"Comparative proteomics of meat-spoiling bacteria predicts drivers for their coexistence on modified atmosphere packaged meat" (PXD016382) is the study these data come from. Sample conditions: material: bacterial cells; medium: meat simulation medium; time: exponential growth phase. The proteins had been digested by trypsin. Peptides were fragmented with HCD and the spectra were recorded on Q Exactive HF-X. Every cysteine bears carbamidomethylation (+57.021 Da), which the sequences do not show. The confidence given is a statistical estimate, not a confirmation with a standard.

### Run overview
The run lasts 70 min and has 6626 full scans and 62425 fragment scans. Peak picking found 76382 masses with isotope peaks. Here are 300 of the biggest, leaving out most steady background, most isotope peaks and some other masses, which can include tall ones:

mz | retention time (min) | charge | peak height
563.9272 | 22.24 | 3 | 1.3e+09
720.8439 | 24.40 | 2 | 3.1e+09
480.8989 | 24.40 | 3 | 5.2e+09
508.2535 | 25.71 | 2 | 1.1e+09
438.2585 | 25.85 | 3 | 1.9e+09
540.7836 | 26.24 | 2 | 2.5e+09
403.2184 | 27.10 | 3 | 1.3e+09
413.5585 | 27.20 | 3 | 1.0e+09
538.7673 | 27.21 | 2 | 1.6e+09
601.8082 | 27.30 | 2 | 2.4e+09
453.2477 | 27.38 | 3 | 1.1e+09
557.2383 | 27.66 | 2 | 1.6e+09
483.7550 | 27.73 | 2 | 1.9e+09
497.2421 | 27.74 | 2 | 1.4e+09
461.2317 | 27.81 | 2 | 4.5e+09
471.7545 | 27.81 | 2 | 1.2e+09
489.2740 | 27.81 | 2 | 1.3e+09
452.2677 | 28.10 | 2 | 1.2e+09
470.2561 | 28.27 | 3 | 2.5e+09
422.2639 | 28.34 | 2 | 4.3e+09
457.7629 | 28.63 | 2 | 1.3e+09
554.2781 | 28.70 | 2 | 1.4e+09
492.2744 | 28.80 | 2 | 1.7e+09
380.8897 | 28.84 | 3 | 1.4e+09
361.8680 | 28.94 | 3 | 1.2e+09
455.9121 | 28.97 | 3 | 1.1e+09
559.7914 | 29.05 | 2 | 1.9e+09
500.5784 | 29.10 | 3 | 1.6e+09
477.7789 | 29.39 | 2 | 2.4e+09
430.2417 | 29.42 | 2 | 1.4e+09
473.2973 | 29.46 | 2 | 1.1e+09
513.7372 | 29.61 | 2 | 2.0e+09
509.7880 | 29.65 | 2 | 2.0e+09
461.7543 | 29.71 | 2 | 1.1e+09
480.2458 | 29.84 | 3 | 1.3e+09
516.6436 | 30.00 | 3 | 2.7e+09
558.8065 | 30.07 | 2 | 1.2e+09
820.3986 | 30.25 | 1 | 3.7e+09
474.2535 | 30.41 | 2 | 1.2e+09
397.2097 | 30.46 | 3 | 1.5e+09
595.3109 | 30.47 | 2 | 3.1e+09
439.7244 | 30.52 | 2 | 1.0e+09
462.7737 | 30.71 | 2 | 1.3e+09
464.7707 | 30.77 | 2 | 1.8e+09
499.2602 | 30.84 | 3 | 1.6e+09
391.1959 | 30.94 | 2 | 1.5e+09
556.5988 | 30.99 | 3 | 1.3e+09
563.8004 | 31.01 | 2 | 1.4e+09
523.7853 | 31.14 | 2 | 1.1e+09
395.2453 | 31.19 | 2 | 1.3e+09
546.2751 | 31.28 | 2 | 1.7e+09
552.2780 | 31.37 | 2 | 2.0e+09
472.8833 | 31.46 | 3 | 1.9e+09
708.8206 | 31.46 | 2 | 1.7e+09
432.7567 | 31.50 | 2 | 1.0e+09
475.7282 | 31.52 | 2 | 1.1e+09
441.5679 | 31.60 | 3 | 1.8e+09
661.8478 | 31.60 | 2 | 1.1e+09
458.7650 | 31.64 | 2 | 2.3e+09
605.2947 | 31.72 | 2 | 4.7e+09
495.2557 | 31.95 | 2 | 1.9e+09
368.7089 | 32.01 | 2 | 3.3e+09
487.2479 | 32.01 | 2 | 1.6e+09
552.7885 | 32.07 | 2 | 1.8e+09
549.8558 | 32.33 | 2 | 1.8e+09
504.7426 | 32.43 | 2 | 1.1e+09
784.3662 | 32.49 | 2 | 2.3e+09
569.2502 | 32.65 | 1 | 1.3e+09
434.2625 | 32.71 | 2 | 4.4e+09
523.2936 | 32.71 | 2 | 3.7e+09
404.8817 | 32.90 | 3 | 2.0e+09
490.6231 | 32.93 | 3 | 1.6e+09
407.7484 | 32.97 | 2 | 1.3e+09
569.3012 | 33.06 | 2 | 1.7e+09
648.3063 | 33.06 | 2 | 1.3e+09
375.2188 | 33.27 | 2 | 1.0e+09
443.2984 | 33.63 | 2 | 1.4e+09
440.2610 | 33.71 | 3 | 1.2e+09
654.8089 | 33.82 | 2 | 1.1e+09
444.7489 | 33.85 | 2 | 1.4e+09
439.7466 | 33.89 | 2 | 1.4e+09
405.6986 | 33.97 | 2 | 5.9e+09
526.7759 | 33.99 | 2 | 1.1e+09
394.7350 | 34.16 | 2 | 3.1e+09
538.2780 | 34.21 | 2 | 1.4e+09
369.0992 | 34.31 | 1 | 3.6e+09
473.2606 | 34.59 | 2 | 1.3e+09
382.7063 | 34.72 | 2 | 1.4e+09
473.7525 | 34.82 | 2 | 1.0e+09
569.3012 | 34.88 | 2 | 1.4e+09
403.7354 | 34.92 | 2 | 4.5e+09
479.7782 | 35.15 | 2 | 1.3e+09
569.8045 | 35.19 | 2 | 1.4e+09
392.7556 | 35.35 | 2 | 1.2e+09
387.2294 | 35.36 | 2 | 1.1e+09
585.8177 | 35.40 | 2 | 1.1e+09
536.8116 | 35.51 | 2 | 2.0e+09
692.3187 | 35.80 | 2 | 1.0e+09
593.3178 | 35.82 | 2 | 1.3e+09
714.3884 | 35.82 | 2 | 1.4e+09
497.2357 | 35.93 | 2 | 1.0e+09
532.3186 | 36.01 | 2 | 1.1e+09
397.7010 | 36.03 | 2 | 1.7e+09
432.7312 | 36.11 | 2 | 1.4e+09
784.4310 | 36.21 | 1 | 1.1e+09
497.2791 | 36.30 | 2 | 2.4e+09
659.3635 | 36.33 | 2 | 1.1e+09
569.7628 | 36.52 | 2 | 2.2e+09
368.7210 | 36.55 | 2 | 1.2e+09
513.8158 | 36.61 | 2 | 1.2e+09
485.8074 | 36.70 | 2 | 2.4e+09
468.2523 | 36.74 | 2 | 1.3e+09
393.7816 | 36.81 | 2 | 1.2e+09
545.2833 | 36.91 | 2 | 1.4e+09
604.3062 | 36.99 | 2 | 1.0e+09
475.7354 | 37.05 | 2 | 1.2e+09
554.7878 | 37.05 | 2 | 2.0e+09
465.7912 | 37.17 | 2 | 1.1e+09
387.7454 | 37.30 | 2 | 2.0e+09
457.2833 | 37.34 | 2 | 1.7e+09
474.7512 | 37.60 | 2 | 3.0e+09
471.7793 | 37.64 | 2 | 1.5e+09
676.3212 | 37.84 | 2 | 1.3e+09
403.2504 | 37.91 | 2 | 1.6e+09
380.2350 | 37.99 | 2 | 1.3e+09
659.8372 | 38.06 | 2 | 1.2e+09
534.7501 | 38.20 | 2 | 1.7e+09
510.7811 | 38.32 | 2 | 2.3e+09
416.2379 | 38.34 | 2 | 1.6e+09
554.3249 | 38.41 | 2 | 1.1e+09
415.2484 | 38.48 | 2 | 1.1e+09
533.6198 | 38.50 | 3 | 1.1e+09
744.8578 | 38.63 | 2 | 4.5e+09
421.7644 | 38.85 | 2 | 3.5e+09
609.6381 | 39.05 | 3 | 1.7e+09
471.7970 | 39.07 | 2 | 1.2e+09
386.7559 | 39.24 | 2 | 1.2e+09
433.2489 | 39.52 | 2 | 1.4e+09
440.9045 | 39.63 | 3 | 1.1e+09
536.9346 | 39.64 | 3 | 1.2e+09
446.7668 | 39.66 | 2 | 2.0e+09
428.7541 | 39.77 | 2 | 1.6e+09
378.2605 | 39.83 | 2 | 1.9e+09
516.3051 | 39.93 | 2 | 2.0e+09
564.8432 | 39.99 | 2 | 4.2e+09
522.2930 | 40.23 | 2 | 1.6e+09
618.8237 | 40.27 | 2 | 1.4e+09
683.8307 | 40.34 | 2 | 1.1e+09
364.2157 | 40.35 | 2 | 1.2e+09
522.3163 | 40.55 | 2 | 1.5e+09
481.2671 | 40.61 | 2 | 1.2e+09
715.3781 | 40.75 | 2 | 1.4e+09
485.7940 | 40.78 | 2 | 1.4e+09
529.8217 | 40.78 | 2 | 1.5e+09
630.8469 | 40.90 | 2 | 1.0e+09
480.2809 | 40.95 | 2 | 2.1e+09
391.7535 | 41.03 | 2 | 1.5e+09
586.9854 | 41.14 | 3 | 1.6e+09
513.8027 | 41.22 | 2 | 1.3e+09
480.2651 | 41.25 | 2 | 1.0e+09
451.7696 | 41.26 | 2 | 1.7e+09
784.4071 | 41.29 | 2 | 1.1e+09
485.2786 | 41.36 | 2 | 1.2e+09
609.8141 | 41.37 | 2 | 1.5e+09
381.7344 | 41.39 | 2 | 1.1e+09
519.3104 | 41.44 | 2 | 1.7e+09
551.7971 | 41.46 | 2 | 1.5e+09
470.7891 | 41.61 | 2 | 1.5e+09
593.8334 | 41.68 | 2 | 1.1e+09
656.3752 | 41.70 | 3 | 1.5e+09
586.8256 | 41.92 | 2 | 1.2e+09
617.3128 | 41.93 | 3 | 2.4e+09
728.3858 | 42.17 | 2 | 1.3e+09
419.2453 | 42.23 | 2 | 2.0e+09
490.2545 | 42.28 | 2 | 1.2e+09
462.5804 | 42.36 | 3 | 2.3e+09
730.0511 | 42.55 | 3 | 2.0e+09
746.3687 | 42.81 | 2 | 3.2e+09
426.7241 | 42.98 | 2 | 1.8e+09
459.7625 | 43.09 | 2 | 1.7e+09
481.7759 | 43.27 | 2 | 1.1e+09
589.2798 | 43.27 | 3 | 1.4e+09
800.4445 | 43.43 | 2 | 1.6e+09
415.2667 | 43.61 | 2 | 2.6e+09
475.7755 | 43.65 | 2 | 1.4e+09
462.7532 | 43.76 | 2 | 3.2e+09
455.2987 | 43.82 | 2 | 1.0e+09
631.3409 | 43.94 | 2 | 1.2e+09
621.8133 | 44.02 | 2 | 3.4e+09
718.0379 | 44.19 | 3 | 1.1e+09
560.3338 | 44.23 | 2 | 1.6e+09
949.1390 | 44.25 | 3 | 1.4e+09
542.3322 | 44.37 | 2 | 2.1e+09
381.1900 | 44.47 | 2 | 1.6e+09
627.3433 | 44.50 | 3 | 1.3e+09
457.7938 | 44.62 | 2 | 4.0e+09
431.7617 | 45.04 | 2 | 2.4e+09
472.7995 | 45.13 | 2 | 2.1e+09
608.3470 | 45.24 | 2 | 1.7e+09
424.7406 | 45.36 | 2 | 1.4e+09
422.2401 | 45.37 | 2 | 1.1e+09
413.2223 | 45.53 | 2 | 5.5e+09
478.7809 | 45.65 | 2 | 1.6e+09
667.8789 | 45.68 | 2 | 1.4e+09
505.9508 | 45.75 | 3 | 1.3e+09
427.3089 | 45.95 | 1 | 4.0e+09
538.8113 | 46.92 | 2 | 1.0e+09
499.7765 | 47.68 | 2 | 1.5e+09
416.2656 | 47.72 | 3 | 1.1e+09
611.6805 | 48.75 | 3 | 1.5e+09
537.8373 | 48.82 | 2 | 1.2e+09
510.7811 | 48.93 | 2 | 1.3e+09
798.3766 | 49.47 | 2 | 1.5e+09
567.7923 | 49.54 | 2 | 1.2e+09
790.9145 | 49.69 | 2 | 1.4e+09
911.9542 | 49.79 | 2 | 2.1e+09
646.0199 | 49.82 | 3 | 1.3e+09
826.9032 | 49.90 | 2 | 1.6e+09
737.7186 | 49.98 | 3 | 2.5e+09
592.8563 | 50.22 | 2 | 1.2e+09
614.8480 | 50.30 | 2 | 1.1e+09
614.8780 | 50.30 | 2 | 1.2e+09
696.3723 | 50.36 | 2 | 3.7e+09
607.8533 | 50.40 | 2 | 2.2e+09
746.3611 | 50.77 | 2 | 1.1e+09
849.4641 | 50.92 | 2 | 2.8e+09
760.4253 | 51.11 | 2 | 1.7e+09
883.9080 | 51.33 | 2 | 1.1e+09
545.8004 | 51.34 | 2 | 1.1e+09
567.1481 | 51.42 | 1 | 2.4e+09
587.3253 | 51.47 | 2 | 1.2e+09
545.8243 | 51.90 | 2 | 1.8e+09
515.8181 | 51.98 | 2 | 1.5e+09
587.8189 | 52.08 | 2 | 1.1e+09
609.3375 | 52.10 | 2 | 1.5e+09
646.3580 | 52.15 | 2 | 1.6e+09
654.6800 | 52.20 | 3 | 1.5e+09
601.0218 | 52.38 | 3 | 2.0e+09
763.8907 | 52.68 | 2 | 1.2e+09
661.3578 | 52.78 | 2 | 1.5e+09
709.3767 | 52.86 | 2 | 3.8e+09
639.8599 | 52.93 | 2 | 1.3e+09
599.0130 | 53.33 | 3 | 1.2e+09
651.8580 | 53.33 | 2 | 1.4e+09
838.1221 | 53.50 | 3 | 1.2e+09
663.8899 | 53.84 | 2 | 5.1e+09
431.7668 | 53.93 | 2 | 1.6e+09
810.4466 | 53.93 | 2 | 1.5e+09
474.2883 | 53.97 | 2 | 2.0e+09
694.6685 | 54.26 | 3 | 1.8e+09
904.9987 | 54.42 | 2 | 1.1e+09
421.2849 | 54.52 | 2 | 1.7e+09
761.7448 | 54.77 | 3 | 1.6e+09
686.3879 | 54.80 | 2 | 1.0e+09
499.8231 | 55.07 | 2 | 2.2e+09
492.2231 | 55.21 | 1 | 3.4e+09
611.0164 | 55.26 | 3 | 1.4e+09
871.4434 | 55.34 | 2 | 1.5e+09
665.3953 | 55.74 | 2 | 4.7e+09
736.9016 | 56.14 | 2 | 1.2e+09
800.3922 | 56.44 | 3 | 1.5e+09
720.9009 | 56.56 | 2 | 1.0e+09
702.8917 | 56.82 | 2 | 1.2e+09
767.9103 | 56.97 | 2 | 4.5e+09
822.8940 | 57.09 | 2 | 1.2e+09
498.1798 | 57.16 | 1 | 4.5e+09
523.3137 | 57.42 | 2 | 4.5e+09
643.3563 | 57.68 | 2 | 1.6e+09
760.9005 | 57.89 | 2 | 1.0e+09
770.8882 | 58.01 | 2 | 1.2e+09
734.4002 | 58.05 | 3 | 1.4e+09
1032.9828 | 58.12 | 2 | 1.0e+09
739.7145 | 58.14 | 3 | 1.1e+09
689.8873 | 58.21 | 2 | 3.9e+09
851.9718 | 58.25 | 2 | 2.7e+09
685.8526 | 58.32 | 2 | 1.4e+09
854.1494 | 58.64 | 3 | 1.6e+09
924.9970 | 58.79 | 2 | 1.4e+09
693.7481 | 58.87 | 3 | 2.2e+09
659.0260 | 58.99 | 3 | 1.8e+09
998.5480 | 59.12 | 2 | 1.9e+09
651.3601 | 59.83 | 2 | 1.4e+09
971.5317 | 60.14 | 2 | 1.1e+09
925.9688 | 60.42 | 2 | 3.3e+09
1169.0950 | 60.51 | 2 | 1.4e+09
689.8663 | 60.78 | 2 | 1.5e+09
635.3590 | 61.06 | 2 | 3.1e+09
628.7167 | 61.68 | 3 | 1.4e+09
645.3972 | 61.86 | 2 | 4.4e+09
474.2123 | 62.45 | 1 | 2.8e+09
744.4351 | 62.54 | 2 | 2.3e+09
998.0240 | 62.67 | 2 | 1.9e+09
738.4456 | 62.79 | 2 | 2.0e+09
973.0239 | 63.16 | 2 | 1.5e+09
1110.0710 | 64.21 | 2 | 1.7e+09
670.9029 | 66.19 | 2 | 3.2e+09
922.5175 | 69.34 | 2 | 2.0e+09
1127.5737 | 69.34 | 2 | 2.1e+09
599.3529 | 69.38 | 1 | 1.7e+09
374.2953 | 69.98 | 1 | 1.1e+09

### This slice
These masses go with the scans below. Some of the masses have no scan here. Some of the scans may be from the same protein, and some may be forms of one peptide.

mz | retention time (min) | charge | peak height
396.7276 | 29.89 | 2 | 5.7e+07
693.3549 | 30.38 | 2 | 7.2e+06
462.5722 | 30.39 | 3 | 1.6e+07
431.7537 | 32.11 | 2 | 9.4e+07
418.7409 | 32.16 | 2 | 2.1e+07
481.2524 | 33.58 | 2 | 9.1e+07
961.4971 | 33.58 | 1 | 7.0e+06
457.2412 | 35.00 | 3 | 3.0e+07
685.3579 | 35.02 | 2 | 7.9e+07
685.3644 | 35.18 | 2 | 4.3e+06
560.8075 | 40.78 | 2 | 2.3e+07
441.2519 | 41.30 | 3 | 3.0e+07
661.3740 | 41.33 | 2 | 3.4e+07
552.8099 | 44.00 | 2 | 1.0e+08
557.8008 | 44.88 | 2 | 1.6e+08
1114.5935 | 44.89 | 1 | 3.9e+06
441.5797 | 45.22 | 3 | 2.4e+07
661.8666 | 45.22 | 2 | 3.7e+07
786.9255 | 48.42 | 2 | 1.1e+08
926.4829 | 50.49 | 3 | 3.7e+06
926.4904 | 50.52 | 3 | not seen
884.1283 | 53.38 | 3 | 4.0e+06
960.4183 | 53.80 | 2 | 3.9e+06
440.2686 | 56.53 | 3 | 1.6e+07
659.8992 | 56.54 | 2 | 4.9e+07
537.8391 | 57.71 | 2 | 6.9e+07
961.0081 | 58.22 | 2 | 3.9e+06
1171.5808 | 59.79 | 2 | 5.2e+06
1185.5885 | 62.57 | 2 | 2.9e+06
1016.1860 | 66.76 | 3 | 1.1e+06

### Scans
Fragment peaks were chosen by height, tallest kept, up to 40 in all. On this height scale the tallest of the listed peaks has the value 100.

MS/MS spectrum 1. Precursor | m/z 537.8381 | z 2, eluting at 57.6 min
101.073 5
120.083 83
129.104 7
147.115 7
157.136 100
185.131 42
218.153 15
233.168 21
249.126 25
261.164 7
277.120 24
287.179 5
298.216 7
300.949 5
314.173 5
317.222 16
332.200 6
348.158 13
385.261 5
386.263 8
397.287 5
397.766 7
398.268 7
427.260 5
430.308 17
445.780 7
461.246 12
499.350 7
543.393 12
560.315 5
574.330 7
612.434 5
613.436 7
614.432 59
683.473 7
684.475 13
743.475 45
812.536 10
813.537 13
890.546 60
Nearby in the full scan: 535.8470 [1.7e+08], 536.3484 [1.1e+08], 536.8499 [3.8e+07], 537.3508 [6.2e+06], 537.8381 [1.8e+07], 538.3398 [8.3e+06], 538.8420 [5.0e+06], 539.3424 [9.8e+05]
Assignment: ALFEAILVAK 99%
Protein: Glycine--tRNA ligase beta subunit (glyS, A0AAW9K0B3)
Fragment matches: a2 (157.14) | Imm-F (120.08) | y8 (890.55) | y6 (614.43) | y7 (743.48) | b2 (185.13) | int(FE-CO) (249.13) | int(FE) (277.12) | int(LF-CO) (233.17) | y4 (430.31) | y3 (317.22) | y2 (218.15) | int(FEA) (348.16) | y5 (543.39) | b4 (461.25) | int(AIL) (298.22) | y1-H2O (129.10) | y8 2+ (445.78) | int(LF) (261.16) | y1 (147.12) | b3 (332.20) | int(AILV) (397.29) | int(EAIL) (427.26) | int(EAI) (314.17)

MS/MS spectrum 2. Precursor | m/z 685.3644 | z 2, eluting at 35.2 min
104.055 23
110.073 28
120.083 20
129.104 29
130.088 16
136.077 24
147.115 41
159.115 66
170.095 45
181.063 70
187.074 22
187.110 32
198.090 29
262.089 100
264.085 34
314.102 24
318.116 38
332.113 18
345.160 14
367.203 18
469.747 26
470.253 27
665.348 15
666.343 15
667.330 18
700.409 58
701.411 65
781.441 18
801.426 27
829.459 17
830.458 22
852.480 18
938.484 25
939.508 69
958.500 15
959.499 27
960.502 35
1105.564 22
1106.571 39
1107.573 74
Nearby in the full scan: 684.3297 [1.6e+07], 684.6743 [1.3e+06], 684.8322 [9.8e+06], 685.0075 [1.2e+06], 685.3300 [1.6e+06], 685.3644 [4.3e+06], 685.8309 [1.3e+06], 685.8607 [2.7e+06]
Assignment: GEMISAAIQHQGK 90%
Protein: Glycine--tRNA ligase beta subunit (glyS, A0AAW9K0B3)
Fragment matches: y9 (939.51) | y1 (147.12) | b3 (318.12) | y2-NH3 (187.11) | y1-H2O (129.10) | Imm-H (110.07) | Imm-M (104.06) | b2 (187.07) | y8 (852.48) | y7 (781.44) | y1-NH3 (130.09)

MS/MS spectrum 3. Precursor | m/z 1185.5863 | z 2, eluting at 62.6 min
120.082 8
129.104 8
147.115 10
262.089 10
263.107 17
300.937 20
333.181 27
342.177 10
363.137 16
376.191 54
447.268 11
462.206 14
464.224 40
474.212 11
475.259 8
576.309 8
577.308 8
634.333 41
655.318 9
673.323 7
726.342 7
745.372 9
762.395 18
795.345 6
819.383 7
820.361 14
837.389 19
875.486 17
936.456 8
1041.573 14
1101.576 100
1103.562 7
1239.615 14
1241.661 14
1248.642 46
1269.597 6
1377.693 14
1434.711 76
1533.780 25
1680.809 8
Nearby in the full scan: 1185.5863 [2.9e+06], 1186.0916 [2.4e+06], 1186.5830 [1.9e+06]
Assignment: FDLVTNM[Oxidation]VGEFPELQGIMGEK 99%
Protein: Glycine--tRNA ligase beta subunit (glyS, A0AAW9K0B3)
Fragment matches: y10 (1101.58) | y13 (1434.71) | b3 (376.19) | y11 (1248.64) | y6 (634.33) | y4 (464.22) | y3 (333.18) | y14 (1533.78) | b7 (837.39) | y7 (762.40) | b2 (263.11) | y8 (875.49) | int(TNM[Oxidation]) (363.14) | y12 (1377.69) | b7-NH3 (820.36) | int(VTNM[Oxidation]) (462.21) | a4 (447.27) | int(NM[Oxidation]) (262.09) | y1 (147.12) | y7-NH3 (745.37) | b4 (475.26) | y5 (577.31) | y15 (1680.81) | b5 (576.31) | y1-H2O (129.10) | b8 (936.46) | Imm-F (120.08) | b6-NH3 (673.32) | b7-H2O (819.38) | b11 (1269.60)

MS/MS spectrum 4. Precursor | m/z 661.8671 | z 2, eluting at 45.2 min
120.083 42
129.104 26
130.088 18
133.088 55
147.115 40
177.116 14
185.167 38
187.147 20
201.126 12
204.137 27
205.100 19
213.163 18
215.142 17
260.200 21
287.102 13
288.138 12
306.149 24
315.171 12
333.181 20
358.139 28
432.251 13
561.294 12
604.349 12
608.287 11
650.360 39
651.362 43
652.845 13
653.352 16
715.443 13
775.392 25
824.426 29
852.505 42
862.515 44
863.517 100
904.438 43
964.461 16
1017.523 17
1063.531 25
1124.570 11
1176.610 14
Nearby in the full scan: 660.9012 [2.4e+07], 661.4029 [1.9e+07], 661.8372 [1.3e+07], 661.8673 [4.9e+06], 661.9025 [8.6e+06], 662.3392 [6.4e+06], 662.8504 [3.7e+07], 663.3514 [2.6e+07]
Assignment: N[Deamidated]GNAIHIENVIK 98%
Protein: Glycine--tRNA ligase beta subunit (glyS, A0AAW9K0B3)
Fragment matches: y7 (852.51) | y1 (147.12) | b4 (358.14) | y1-H2O (129.10) | b10 (1063.53) | y2 (260.20) | y1-NH3 (130.09) | b9 (964.46) | p-NH3 2+ (653.35) | b11 (1176.61) | y6 (715.44) | b3 (287.10) | y11 2+ (604.35) | b6 (608.29)

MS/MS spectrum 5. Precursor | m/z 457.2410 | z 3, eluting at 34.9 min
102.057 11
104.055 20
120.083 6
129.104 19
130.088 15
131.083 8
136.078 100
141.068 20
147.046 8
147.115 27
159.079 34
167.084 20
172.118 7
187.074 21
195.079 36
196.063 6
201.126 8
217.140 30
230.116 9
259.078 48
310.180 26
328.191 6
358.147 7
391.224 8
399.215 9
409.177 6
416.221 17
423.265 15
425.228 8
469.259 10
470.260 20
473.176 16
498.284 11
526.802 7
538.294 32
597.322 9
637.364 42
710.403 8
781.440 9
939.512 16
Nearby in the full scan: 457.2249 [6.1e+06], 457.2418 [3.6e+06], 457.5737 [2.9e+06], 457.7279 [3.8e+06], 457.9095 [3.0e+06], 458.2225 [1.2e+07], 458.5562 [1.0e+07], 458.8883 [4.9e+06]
The same neutral mass as scan 2, in a different charge state and at about the same time. Shared peaks include that scan's b2, y1, y7 and y9.
Assignment: GEMISAAIQHQGK 99%
Protein: Glycine--tRNA ligase beta subunit (glyS, A0AAW9K0B3)
Fragment matches: a2 (159.08) | y1 (147.12) | b2 (187.07) | y9 2+ (470.26) | Imm-M (104.06) | y1-H2O (129.10) | y9 (939.51) | y1-NH3 (130.09) | Imm-E (102.06) | y4 (469.26) | y5 (597.32) | y7 (781.44) | int(SAA) (230.12) | y6 (710.40) | y7 2+ (391.22) | y10 2+ (526.80)

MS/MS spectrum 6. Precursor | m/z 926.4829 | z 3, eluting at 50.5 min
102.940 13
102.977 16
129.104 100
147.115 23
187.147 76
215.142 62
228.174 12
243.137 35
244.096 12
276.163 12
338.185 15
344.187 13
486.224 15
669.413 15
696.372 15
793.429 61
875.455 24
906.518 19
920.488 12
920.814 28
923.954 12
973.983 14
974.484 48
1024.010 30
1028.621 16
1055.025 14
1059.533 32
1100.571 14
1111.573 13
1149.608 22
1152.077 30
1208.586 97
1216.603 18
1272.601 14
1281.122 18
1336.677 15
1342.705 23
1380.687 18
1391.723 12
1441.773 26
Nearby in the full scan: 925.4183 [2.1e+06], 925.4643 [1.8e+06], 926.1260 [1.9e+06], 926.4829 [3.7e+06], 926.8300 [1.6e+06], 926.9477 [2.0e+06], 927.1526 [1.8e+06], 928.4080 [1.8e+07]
Assignment: KGQELLSESQLEVKPELFETESEK 90%
Protein: Glycine--tRNA ligase beta subunit (glyS, A0AAW9K0B3)
Fragment matches: y1-H2O (129.10) | y10 (1208.59) | p-NH3 3+ (920.81) | b13 (1441.77) | y1 (147.12) | b12 (1342.71) | y11 (1336.68) | b10 (1100.57) | y18 2+ (1055.03) | y19 2+ (1111.57) | y2 (276.16) | p-H2O 3+ (920.49)

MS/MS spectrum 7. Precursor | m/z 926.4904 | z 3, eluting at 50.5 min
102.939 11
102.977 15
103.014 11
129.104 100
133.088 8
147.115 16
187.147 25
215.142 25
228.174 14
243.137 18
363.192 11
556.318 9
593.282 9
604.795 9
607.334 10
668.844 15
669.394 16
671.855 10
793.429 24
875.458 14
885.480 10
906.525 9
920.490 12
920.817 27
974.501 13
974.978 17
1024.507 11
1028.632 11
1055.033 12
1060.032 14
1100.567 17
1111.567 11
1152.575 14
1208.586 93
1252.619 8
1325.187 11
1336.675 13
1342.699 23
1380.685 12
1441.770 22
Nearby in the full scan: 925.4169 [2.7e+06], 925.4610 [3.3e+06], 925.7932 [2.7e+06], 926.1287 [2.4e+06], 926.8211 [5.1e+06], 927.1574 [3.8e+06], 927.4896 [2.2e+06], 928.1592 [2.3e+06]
The same precursor as scan 6 and at about the same time. The peaks in common include that scan's b10, b12, b13, y1, y10, y11, y18 2+ and y19 2+.
Assignment: KGQELLSESQLEVKPELFETESEK 99%
Protein: Glycine--tRNA ligase beta subunit (glyS, A0AAW9K0B3)
Fragment matches: y1-H2O (129.10) | y10 (1208.59) | p-NH3 3+ (920.82) | int(EL-CO) (215.14) | b12 (1342.70) | b13 (1441.77) | int(EL) (243.14) | b10 (1100.57) | b6 (669.39) | y1 (147.12) | y11 2+ (668.84) | int(VK) (228.17) | y11 (1336.68) | y18 2+ (1055.03) | p-H2O 3+ (920.49) | y19 2+ (1111.57) | y3 (363.19) | y23 2+ (1325.19) | b11 2+ (607.33) | b12 2+ (671.86) | b8 (885.48) | y10 2+ (604.80) | y5 (593.28) | b5 (556.32)

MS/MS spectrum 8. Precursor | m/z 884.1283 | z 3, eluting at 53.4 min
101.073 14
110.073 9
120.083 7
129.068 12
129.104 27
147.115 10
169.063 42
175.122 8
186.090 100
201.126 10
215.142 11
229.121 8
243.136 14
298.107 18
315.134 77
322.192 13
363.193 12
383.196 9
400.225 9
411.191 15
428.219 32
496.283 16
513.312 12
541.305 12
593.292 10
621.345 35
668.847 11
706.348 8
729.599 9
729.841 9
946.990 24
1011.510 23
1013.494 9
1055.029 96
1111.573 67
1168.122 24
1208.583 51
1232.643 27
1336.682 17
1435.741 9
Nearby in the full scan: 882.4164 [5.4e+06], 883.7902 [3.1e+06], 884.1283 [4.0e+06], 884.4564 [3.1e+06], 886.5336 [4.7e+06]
Assignment: GQELLSESQLEVKPELFETESEK with an M+1 precursor 99%
Protein: Glycine--tRNA ligase beta subunit (glyS, A0AAW9K0B3)
Fragment matches: b2 (186.09) | y18 2+ (1055.03) | b3 (315.13) | y19 2+ (1111.57) | y10 (1208.58) | b2-NH3 (169.06) | b4 (428.22) | y21 2+ (1232.64) | y1-H2O (129.10) | y20 2+ (1168.12) | y16 2+ (946.99) | y17 2+ (1011.51) | b3-NH3 (298.11) | y11 (1336.68) | b4-NH3 (411.19) | Imm-Q (101.07) | int(EL) (243.14) | y3 (363.19) | a5 (513.31) | b5 (541.31) | int(EL-CO) (215.14) | y11 2+ (668.85) | y5 (593.29) | y1 (147.12) | int(LS) (201.13) | y12 (1435.74) | a4 (400.23) | int(EV) (229.12) | Imm-F (120.08)

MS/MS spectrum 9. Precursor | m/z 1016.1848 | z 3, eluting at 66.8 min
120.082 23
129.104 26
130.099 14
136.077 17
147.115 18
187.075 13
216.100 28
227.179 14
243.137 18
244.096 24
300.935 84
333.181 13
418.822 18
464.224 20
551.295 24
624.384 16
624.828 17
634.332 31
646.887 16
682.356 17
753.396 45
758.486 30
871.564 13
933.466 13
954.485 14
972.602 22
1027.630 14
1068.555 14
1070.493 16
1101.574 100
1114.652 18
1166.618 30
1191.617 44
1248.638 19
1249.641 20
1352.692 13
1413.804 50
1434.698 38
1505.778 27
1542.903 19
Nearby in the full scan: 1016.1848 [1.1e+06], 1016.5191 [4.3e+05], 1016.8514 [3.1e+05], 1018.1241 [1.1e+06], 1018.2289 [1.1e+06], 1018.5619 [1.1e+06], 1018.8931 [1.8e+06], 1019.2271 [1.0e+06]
Assignment: ASEIYKFDLVTNMVGEFPELQGIMGEK with an M+1 precursor 85% / something else 15%
Protein: Glycine--tRNA ligase beta subunit (glyS, A0AAW9K0B3)
Fragment matches: y10 (1101.57) | y13 (1434.70) | y6 (634.33) | b10 (1166.62) | y1-H2O (129.10) | y10 2+ (551.30) | Imm-F (120.08) | y11 13C (1249.64) | y4 (464.22) | y11 (1248.64) | y1 (147.12) | b12-H2O 2+ (682.36) | Imm-Y (136.08) | y11 2+ (624.83) | y3 (333.18)

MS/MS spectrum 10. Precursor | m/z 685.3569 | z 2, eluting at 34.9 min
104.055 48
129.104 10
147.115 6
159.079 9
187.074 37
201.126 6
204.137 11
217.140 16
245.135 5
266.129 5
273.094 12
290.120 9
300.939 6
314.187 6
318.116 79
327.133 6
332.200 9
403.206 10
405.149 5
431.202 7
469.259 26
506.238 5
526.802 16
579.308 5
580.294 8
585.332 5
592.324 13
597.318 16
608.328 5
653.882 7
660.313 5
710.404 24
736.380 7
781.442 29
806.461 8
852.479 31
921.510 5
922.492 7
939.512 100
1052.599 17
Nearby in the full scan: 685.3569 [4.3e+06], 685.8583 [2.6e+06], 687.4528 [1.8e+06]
Same neutral mass as scan 5, at another charge and at about the same time. Recurring here: scan 5's b2, y1, y4, y5, y6, y7, y9 and y10 2+.
Assignment: GEMISAAIQHQGK 99%
Protein: Glycine--tRNA ligase beta subunit (glyS, A0AAW9K0B3)
Fragment matches: y9 (939.51) | b3 (318.12) | Imm-M (104.06) | b2 (187.07) | y8 (852.48) | y7 (781.44) | y4 (469.26) | y6 (710.40) | y10 (1052.60) | y10 2+ (526.80) | y5 (597.32) | int(MI-CO) (217.14) | y11 2+ (592.32) | y2 (204.14) | y1-H2O (129.10) | a4 (403.21) | a2 (159.08) | y3 (332.20) | a3 (290.12) | y5-NH3 (580.29) | y9-NH3 (922.49) | b4 (431.20) | y3-H2O (314.19) | int(IS) (201.13) | y1 (147.12) | int(MI) (245.14) | int(QH) (266.13) | y9-H2O (921.51) | b7 (660.31)

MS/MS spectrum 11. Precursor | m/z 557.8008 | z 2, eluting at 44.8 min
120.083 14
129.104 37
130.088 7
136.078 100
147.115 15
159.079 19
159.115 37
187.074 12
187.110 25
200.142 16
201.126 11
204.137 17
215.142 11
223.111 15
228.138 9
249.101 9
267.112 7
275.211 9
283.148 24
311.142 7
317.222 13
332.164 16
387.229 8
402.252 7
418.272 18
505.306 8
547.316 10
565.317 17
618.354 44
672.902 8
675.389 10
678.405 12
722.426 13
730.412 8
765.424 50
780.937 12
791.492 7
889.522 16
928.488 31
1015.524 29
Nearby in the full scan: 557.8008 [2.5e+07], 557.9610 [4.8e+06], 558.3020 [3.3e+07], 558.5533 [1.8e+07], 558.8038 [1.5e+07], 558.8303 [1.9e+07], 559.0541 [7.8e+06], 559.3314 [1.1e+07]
Assignment: VSYFAETIGK 99%
Protein: Glycine--tRNA ligase beta subunit (glyS, A0AAW9K0B3)
Fragment matches: Imm-Y (136.08) | y7 (765.42) | y6 (618.35) | y1-H2O (129.10) | a2 (159.12) | y8 (928.49) | y9 (1015.52) | b2 (187.11) | int(YF-CO) (283.15) | y4 (418.27) | y2 (204.14) | b3-H2O (332.16) | y1 (147.12) | Imm-F (120.08) | y3 (317.22) | int(TI) (215.14) | y5 (547.32) | y1-NH3 (130.09) | int(YF) (311.14)
Further peaks fit a co-eluting peptide: HGDINQSELLYLNR, charge 3, m/z 557.96; its peaks: y3 (402.25) | y4 (565.32) | y5 (678.41) | y6 (791.49)

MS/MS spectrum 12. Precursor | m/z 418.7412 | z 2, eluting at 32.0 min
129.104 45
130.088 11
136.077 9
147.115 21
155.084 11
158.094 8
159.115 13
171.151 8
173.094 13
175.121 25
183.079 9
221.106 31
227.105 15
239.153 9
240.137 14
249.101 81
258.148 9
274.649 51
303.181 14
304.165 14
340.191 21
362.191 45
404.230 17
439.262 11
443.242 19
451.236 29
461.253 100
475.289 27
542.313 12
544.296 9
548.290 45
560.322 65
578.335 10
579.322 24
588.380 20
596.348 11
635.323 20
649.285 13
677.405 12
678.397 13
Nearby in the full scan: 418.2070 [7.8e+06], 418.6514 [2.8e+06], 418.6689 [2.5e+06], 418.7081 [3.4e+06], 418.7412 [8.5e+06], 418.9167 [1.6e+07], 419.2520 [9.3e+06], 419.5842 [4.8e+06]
Assignment: [Gln->pyro-Glu]-QHLLSQK 35% / something else 65%
Protein: Glycine--tRNA ligase beta subunit (glyS, A0AAW9K0B3), if the peptide is right
Fragment matches: b2 (249.10) | a2 (221.11) | y4 (475.29) | y1 (147.12) | y5 (588.38) | y1-NH3 (130.09) | y2-NH3 (258.15) | b5-H2O (544.30)

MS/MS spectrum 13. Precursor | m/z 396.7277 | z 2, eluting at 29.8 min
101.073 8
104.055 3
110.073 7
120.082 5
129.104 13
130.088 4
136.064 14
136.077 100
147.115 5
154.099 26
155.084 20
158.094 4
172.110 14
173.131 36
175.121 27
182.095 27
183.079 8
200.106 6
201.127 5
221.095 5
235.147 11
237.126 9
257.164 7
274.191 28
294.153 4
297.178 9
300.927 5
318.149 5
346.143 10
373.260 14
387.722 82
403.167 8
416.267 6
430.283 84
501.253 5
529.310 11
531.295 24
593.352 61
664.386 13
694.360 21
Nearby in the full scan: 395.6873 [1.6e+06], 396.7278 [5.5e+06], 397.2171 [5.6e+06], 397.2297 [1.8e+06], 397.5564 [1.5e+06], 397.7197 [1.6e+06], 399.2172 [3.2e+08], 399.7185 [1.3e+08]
Assignment: QAYGVVR 99%
Protein: Glycine--tRNA ligase beta subunit (glyS, A0AAW9K0B3)
Fragment matches: Imm-Y (136.08) | y4 (430.28) | p-H2O 2+ (387.72) | y5 (593.35) | y2 (274.19) | y1 (175.12) | b2-H2O (182.10) | a2 (172.11) | y3 (373.26) | y6 (664.39) | b3-NH3 (346.14) | y5 2+ (297.18) | b2-NH3 (183.08) | a1 (101.07) | b4-NH3 (403.17) | y2-NH3 (257.16) | b2 (200.11) | b5-H2O (501.25) | int(YG) (221.10) | y1-NH3 (158.09)

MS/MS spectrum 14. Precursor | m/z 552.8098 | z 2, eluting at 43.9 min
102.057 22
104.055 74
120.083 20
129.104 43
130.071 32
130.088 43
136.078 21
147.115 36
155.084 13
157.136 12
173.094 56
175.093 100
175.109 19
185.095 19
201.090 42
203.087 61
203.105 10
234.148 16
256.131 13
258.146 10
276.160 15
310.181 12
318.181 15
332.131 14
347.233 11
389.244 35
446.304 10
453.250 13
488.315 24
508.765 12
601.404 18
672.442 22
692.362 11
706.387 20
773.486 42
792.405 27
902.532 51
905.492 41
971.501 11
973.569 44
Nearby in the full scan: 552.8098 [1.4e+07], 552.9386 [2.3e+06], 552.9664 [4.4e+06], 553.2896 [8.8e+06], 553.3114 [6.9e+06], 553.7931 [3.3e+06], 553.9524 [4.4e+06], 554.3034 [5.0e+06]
Assignment: MAETALVLEK 99%
Protein: Glycine--tRNA ligase beta subunit (glyS, A0AAW9K0B3)
Fragment matches: a2 (175.09) | Imm-M (104.06) | b2 (203.09) | int(TA) (173.09) | y8 (902.53) | y9 (973.57) | y1-H2O (129.10) | y1-NH3 (130.09) | y7 (773.49) | int(AE) (201.09) | y1 (147.12) | y3 (389.24) | y4 (488.32) | y6 (672.44) | Imm-E (102.06) | y5 (601.40) | y2 (276.16) | b3 (332.13) | int(TA-H2O) (155.08) | y2-H2O (258.15)

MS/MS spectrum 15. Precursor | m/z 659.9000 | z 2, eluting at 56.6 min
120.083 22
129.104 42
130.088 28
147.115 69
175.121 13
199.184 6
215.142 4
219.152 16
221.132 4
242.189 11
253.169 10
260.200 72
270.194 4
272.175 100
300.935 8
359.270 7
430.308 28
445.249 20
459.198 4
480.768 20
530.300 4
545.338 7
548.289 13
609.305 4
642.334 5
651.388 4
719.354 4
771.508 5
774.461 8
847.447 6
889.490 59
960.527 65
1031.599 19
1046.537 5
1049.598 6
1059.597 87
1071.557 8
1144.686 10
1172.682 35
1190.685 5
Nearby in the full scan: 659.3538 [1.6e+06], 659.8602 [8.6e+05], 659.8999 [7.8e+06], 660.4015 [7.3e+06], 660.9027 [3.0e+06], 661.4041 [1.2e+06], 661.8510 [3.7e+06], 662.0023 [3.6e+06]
Assignment: IRYDIIDAVLK 99%
Protein: Glycine--tRNA ligase beta subunit (glyS, A0AAW9K0B3)
Fragment matches: b9 (1059.60) | y2 (260.20) | y1 (147.12) | b8 (960.53) | b7 (889.49) | y1-H2O (129.10) | b10 (1172.68) | y4 (430.31) | y1-NH3 (130.09) | b7 2+ (445.25) | b8 2+ (480.77) | y9-H2O (1031.60) | b4 (548.29) | y2-H2O (242.19) | a10 (1144.69) | b2-NH3 (253.17) | b6 (774.46) | y5 (545.34) | y3 (359.27) | y9 (1049.60) | y7 (771.51) | b9 2+ (530.30) | b2 (270.19) | p-NH3 2+ (651.39)

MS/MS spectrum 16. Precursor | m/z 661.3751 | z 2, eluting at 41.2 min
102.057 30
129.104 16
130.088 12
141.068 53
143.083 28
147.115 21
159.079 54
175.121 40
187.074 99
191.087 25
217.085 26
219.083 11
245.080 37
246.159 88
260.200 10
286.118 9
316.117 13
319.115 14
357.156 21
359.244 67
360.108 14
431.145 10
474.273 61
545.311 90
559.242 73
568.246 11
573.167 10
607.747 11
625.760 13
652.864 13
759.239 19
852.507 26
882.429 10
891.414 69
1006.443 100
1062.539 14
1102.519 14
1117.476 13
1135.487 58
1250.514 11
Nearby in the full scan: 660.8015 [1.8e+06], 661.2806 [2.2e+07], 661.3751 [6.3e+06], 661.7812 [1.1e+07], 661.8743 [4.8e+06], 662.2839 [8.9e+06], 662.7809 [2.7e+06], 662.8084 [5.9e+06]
Compared with scan 4, the neutral mass is about 0.98 Da lighter. The peaks in common include that scan's y1, y2 and y7. Shifted by that mass: that scan's b3 to 286.12, b4 to 357.16, b10 to 1062.54.
Assignment: NGNAIHIENVIK 90%
Protein: Glycine--tRNA ligase beta subunit (glyS, A0AAW9K0B3)
Fragment matches: Imm-E (102.06) | y7 (852.51) | b4 (357.16) | y1 (147.12) | y1-H2O (129.10) | b10 (1062.54) | p-NH3 2+ (652.86) | y1-NH3 (130.09) | y2 (260.20) | b3 (286.12)

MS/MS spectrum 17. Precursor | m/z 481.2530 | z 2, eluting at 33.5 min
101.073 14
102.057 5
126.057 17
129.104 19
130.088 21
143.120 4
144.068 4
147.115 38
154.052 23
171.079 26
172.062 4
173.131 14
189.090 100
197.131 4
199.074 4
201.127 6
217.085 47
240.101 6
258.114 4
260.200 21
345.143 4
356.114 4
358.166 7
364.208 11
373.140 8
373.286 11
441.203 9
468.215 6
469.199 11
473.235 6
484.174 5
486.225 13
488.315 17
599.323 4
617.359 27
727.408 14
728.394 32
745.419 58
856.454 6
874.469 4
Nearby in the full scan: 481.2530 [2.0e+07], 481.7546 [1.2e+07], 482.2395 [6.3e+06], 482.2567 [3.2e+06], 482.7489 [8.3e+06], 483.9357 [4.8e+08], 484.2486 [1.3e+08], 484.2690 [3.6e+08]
Assignment: SQ[Deamidated]QEDLIK 95%
Protein: Glycine--tRNA ligase beta subunit (glyS, A0AAW9K0B3)
Fragment matches: a2 (189.09) | y6 (745.42) | b2 (217.09) | y1 (147.12) | y6-NH3 (728.39) | y5 (617.36) | y1-NH3 (130.09) | y2 (260.20) | y1-H2O (129.10) | y4 (488.32) | Imm-Q (101.07) | y6-H2O (727.41) | int(QEDL) (486.23) | y6-H2O 2+ (364.21) | y3 (373.29) | int(QED) (373.14) | int(EDL) (358.17) | y7-H2O (856.45) | Imm-E (102.06) | b3 (345.14) | int(Q[Deamidated]Q) (258.11) | y7 (874.47) | b2-H2O (199.07)

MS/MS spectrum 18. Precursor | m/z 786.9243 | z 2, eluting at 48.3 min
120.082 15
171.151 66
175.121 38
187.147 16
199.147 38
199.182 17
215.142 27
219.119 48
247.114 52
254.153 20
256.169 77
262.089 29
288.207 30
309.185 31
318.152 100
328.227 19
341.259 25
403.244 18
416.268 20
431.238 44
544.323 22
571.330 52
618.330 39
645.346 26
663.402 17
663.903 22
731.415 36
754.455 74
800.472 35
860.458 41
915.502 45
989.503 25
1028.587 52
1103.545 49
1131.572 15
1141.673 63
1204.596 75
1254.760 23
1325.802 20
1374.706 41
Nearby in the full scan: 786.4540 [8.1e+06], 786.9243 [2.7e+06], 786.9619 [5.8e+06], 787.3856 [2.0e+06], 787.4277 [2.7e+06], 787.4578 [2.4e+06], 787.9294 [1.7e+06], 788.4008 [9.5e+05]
Assignment: VVGLTNEELSDLQR 99%
Protein: Glycine--tRNA ligase beta subunit (glyS, A0AAW9K0B3)
Fragment matches: b3 (256.17) | y10 (1204.60) | a2 (171.15) | y9 (1103.55) | y12 (1374.71) | y7 (860.46) | y5 (618.33) | b2 (199.15) | y1 (175.12) | y6 (731.42) | y8 (989.50) | y3 (416.27)
Further peaks fit a co-eluting peptide: M[Oxidation]VAILLDTKGPEIR, charge 2, m/z 786.45; its peaks: b2 (247.11) | y2 (288.21) | b3 (318.15) | b4 (431.24) | b5 (544.32) | y5 (571.33) | y7 (800.47) | y8 (915.50) | y9 (1028.59) | y10 (1141.67) | y11 (1254.76) | y12 (1325.80)

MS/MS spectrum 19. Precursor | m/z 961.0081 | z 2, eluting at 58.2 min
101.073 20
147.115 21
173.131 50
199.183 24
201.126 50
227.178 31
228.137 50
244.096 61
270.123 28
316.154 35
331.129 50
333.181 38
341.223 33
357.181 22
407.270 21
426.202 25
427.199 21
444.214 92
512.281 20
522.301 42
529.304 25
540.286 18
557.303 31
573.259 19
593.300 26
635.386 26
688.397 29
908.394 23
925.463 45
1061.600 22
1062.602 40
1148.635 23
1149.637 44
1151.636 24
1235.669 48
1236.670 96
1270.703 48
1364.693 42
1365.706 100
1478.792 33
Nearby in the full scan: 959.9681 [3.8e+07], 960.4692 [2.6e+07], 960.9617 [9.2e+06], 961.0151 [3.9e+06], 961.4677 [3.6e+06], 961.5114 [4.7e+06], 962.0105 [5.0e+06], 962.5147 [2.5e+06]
Assignment: unassigned

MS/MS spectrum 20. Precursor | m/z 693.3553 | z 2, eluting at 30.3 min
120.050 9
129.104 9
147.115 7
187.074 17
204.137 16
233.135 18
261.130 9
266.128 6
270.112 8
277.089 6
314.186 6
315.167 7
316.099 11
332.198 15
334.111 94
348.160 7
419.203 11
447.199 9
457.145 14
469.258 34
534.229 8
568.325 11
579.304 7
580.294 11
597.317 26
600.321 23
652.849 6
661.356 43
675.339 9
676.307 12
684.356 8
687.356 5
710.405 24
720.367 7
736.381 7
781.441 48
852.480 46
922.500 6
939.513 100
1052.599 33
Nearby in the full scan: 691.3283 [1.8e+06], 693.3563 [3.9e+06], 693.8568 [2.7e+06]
Relative to scan 2, this peptide measures about 15.98 Da heavier. Shared peaks include scan 2's b2, y1, y7, y8 and y9.
Assignment: GEM[Oxidation]ISAAIQHQGK 99%
Protein: Glycine--tRNA ligase beta subunit (glyS, A0AAW9K0B3)
Fragment matches: y9 (939.51) | b3 (334.11) | y7 (781.44) | y8 (852.48) | p-CH4SO 2+ (661.36) | y4 (469.26) | y10 (1052.60) | y5 (597.32) | y6 (710.41) | y11 2+ (600.32) | int(M[Oxidation]I-CO) (233.14) | b2 (187.07) | y2 (204.14) | y3 (332.20) | b7 (676.31) | y5-NH3 (580.29) | y11-CH4SO 2+ (568.33) | b3-H2O (316.10) | a4 (419.20) | y1-H2O (129.10) | b4 (447.20) | int(M[Oxidation]I) (261.13) | b5 (534.23) | p-H2O 2+ (684.36) | b3-CH4SO (270.11) | y1 (147.12) | y3-NH3 (315.17) | int(QH) (266.13) | y3-H2O (314.19) | int(EM[Oxidation]) (277.09)

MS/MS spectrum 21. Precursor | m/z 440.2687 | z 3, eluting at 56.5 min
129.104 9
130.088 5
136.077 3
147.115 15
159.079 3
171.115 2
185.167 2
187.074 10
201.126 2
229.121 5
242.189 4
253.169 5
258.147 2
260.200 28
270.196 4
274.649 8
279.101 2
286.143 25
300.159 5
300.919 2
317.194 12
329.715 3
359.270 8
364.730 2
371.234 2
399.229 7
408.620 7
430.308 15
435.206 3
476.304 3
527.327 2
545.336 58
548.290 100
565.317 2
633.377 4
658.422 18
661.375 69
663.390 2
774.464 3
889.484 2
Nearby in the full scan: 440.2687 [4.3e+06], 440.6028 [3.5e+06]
The same neutral mass as scan 15, in a different charge state and at about the same time. Shared peaks include that scan's b4, b6, b7, y1, y2, y3, y4 and y5.
Assignment: IRYDIIDAVLK 99%
Protein: Glycine--tRNA ligase beta subunit (glyS, A0AAW9K0B3)
Fragment matches: b4 (548.29) | b5 (661.38) | y5 (545.34) | y2 (260.20) | int(DAV) (286.14) | y6 (658.42) | y4 (430.31) | y1 (147.12) | int(DA) (187.07) | y1-H2O (129.10) | y3 (359.27) | b4 2+ (274.65) | int(IDAV) (399.23) | int(IDA) (300.16) | b2-NH3 (253.17) | int(DI) (229.12) | y1-NH3 (130.09) | b2 (270.20) | y2-H2O (242.19) | a5 (633.38) | int(RYD) (435.21) | int(DA-CO) (159.08) | Imm-Y (136.08) | y6 2+ (329.72) | b6 (774.46) | b7 (889.48) | int(DI-CO) (201.13) | int(AV) (171.12) | int(YD) (279.10) | y5-H2O (527.33)

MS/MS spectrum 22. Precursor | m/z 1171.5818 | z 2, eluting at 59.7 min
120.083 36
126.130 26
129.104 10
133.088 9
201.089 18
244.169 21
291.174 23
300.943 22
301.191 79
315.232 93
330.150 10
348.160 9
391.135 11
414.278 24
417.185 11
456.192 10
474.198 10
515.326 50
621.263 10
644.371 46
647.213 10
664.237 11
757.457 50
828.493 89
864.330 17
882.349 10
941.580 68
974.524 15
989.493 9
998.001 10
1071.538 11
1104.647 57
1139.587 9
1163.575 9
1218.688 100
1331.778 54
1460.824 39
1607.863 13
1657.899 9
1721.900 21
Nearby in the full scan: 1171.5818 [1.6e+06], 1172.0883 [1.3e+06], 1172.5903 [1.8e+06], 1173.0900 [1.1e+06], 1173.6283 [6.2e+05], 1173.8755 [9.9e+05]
Assignment: EAFSGENM[Oxidation]ELNYLALETLGPK 99%
Protein: Glycine--tRNA ligase beta subunit (glyS, A0AAW9K0B3)
Fragment matches: y11 (1218.69) | y8 (828.49) | y3 (301.19) | y9 (941.58) | y10 (1104.65) | y12 (1331.78) | y5 (515.33) | y7 (757.46) | y6 (644.37) | y13 (1460.82) | Imm-F (120.08) | y4 (414.28) | y2 (244.17) | y15 (1721.90) | b2 (201.09) | b8-H2O (864.33) | y14 (1607.86) | y19 2+ (1071.54) | b4-H2O (417.19) | int(ENM[Oxidation]) (391.14) | b6 (621.26) | b3-H2O (330.15) | b8 (882.35) | y18 2+ (998.00) | y1-H2O (129.10) | b3 (348.16) | y18-NH3 2+ (989.49) | y15-CH4SO (1657.90) | p-CH4SO 2+ (1139.59)

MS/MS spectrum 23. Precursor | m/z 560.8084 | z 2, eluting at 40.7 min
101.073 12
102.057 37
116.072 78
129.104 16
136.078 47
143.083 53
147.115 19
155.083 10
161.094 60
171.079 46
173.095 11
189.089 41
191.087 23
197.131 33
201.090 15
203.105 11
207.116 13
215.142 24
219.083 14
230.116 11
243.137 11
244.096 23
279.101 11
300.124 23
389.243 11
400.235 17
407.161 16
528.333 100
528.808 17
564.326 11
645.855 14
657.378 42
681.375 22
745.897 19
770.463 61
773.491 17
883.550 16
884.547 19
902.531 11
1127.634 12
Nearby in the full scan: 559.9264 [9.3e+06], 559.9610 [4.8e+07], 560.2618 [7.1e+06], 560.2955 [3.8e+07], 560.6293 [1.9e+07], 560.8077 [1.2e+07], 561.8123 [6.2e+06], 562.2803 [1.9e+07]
Against scan 14, the neutral mass is about 16.00 Da heavier. Recurring here: scan 14's y1, y3, y7 and y8. Moved by the same mass: that scan's b2 to 219.08.
Assignment: M[Oxidation]AETALVLEK 90%
Protein: Glycine--tRNA ligase beta subunit (glyS, A0AAW9K0B3)
Fragment matches: Imm-E (102.06) | a2 (191.09) | y1 (147.12) | y7 (773.49) | p-CH4SO 2+ (528.81) | y1-H2O (129.10) | b2 (219.08) | y8 (902.53) | y3 (389.24) | b2-CH4SO (155.08)

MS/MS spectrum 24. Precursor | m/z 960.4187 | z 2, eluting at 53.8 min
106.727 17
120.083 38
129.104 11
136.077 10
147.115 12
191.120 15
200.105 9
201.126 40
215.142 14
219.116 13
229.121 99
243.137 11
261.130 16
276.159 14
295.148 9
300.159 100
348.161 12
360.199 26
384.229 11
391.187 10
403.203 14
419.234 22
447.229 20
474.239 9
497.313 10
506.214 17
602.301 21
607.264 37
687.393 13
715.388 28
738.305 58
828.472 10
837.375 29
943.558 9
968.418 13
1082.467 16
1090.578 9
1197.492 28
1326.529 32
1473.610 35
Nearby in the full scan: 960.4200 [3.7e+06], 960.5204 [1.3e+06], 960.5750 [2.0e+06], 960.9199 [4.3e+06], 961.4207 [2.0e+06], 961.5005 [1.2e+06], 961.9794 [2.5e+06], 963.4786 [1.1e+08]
Assignment: VEAFFEDNMVMTDDEK 99%
Protein: Glycine--tRNA ligase beta subunit (glyS, A0AAW9K0B3)
Fragment matches: b3 (300.16) | b2 (229.12) | y6 (738.31) | a2 (201.13) | Imm-F (120.08) | y5 (607.26) | y12 (1473.61) | y11 (1326.53) | y7 (837.38) | y10 (1197.49) | a4 (419.23) | b4 (447.23) | y4 (506.21) | y9 (1082.47) | int(AF-CO) (191.12) | y2 (276.16) | y8 (968.42) | int(AF) (219.12) | y1 (147.12) | int(EAF) (348.16) | y1-H2O (129.10) | y3 (391.19) | int(FF) (295.15)

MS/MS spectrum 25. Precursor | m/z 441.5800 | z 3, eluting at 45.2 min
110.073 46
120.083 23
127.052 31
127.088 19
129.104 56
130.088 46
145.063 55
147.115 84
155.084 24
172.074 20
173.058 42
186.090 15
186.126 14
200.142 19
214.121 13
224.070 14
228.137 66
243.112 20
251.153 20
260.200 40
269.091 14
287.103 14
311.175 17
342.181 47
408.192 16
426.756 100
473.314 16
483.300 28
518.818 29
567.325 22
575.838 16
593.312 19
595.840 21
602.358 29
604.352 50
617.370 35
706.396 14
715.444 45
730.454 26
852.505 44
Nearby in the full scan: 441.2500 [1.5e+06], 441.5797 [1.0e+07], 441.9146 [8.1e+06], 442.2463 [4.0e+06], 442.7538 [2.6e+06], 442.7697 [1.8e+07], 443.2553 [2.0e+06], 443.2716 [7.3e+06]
Same neutral mass as scan 4, at another charge and at about the same time. The peaks in common include that scan's b3, y1, y2, y6, y7 and y11 2+.
Assignment: N[Deamidated]GNAIHIENVIK 98%
Protein: Glycine--tRNA ligase beta subunit (glyS, A0AAW9K0B3)
Fragment matches: y7 2+ (426.76) | y1 (147.12) | y1-H2O (129.10) | a2 (145.06) | y11 2+ (604.35) | y1-NH3 (130.09) | Imm-H (110.07) | y6 (715.44) | y7 (852.51) | b2 (173.06) | y2 (260.20) | y5 (602.36) | y9 2+ (518.82) | y8 2+ (483.30) | y10-NH3 2+ (567.33) | y11-NH3 2+ (595.84) | int(GNA) (243.11) | int(GN) (172.07) | int(IH) (251.15) | y10 2+ (575.84) | y4 (473.31) | int(NA) (186.09) | b3 (287.10) | b3-H2O (269.09) | int(NV-CO) (186.13) | int(NV) (214.12)

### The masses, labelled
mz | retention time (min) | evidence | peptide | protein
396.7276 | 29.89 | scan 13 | QAYGVVR | glyS
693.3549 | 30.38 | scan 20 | GEM[Oxidation]ISAAIQHQGK | glyS
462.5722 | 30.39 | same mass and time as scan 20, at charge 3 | GEM[Oxidation]ISAAIQHQGK | glyS
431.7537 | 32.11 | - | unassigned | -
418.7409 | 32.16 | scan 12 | [Gln->pyro-Glu]-QHLLSQK (only a guess) | glyS, if the peptide is right
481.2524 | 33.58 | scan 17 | SQ[Deamidated]QEDLIK | glyS
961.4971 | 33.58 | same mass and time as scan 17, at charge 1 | SQ[Deamidated]QEDLIK | glyS
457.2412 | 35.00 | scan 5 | GEMISAAIQHQGK | glyS
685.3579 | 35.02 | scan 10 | GEMISAAIQHQGK | glyS
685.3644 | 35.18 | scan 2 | GEMISAAIQHQGK | glyS
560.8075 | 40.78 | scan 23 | M[Oxidation]AETALVLEK | glyS
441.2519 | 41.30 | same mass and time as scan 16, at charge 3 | NGNAIHIENVIK | glyS
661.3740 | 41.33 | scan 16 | NGNAIHIENVIK | glyS
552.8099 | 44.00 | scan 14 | MAETALVLEK | glyS
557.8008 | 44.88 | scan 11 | VSYFAETIGK | glyS
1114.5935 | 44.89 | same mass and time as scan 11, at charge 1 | VSYFAETIGK | glyS
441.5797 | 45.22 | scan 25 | N[Deamidated]GNAIHIENVIK | glyS
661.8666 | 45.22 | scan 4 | N[Deamidated]GNAIHIENVIK | glyS
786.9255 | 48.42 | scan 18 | VVGLTNEELSDLQR | glyS
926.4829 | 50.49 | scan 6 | KGQELLSESQLEVKPELFETESEK | glyS
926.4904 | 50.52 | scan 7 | KGQELLSESQLEVKPELFETESEK | glyS
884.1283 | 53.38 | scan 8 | GQELLSESQLEVKPELFETESEK with an M+1 precursor | glyS
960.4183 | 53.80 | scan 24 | VEAFFEDNMVMTDDEK | glyS
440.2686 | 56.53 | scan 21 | IRYDIIDAVLK | glyS
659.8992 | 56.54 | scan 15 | IRYDIIDAVLK | glyS
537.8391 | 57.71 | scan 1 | ALFEAILVAK | glyS
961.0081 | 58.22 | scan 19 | unassigned | -
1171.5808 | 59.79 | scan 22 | EAFSGENM[Oxidation]ELNYLALETLGPK | glyS
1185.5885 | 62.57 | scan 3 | FDLVTNM[Oxidation]VGEFPELQGIMGEK | glyS
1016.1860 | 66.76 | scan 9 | ASEIYKFDLVTNMVGEFPELQGIMGEK with an M+1 precursor | glyS

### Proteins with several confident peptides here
- Scans 1, 2, 3, 4, 5, 6, 7, 8, 9, 10, 11, 13, 14, 15, 16, 17, 18, 20, 21, 22, 23, 24 and 25: 15 peptides of Glycine--tRNA ligase beta subunit (glyS, A0AAW9K0B3). These scans cover residues 302-313, 364-414, 482-488, 504-516, 545-573 and 596-666 of its 694 residues. Scan 12 may belong here too.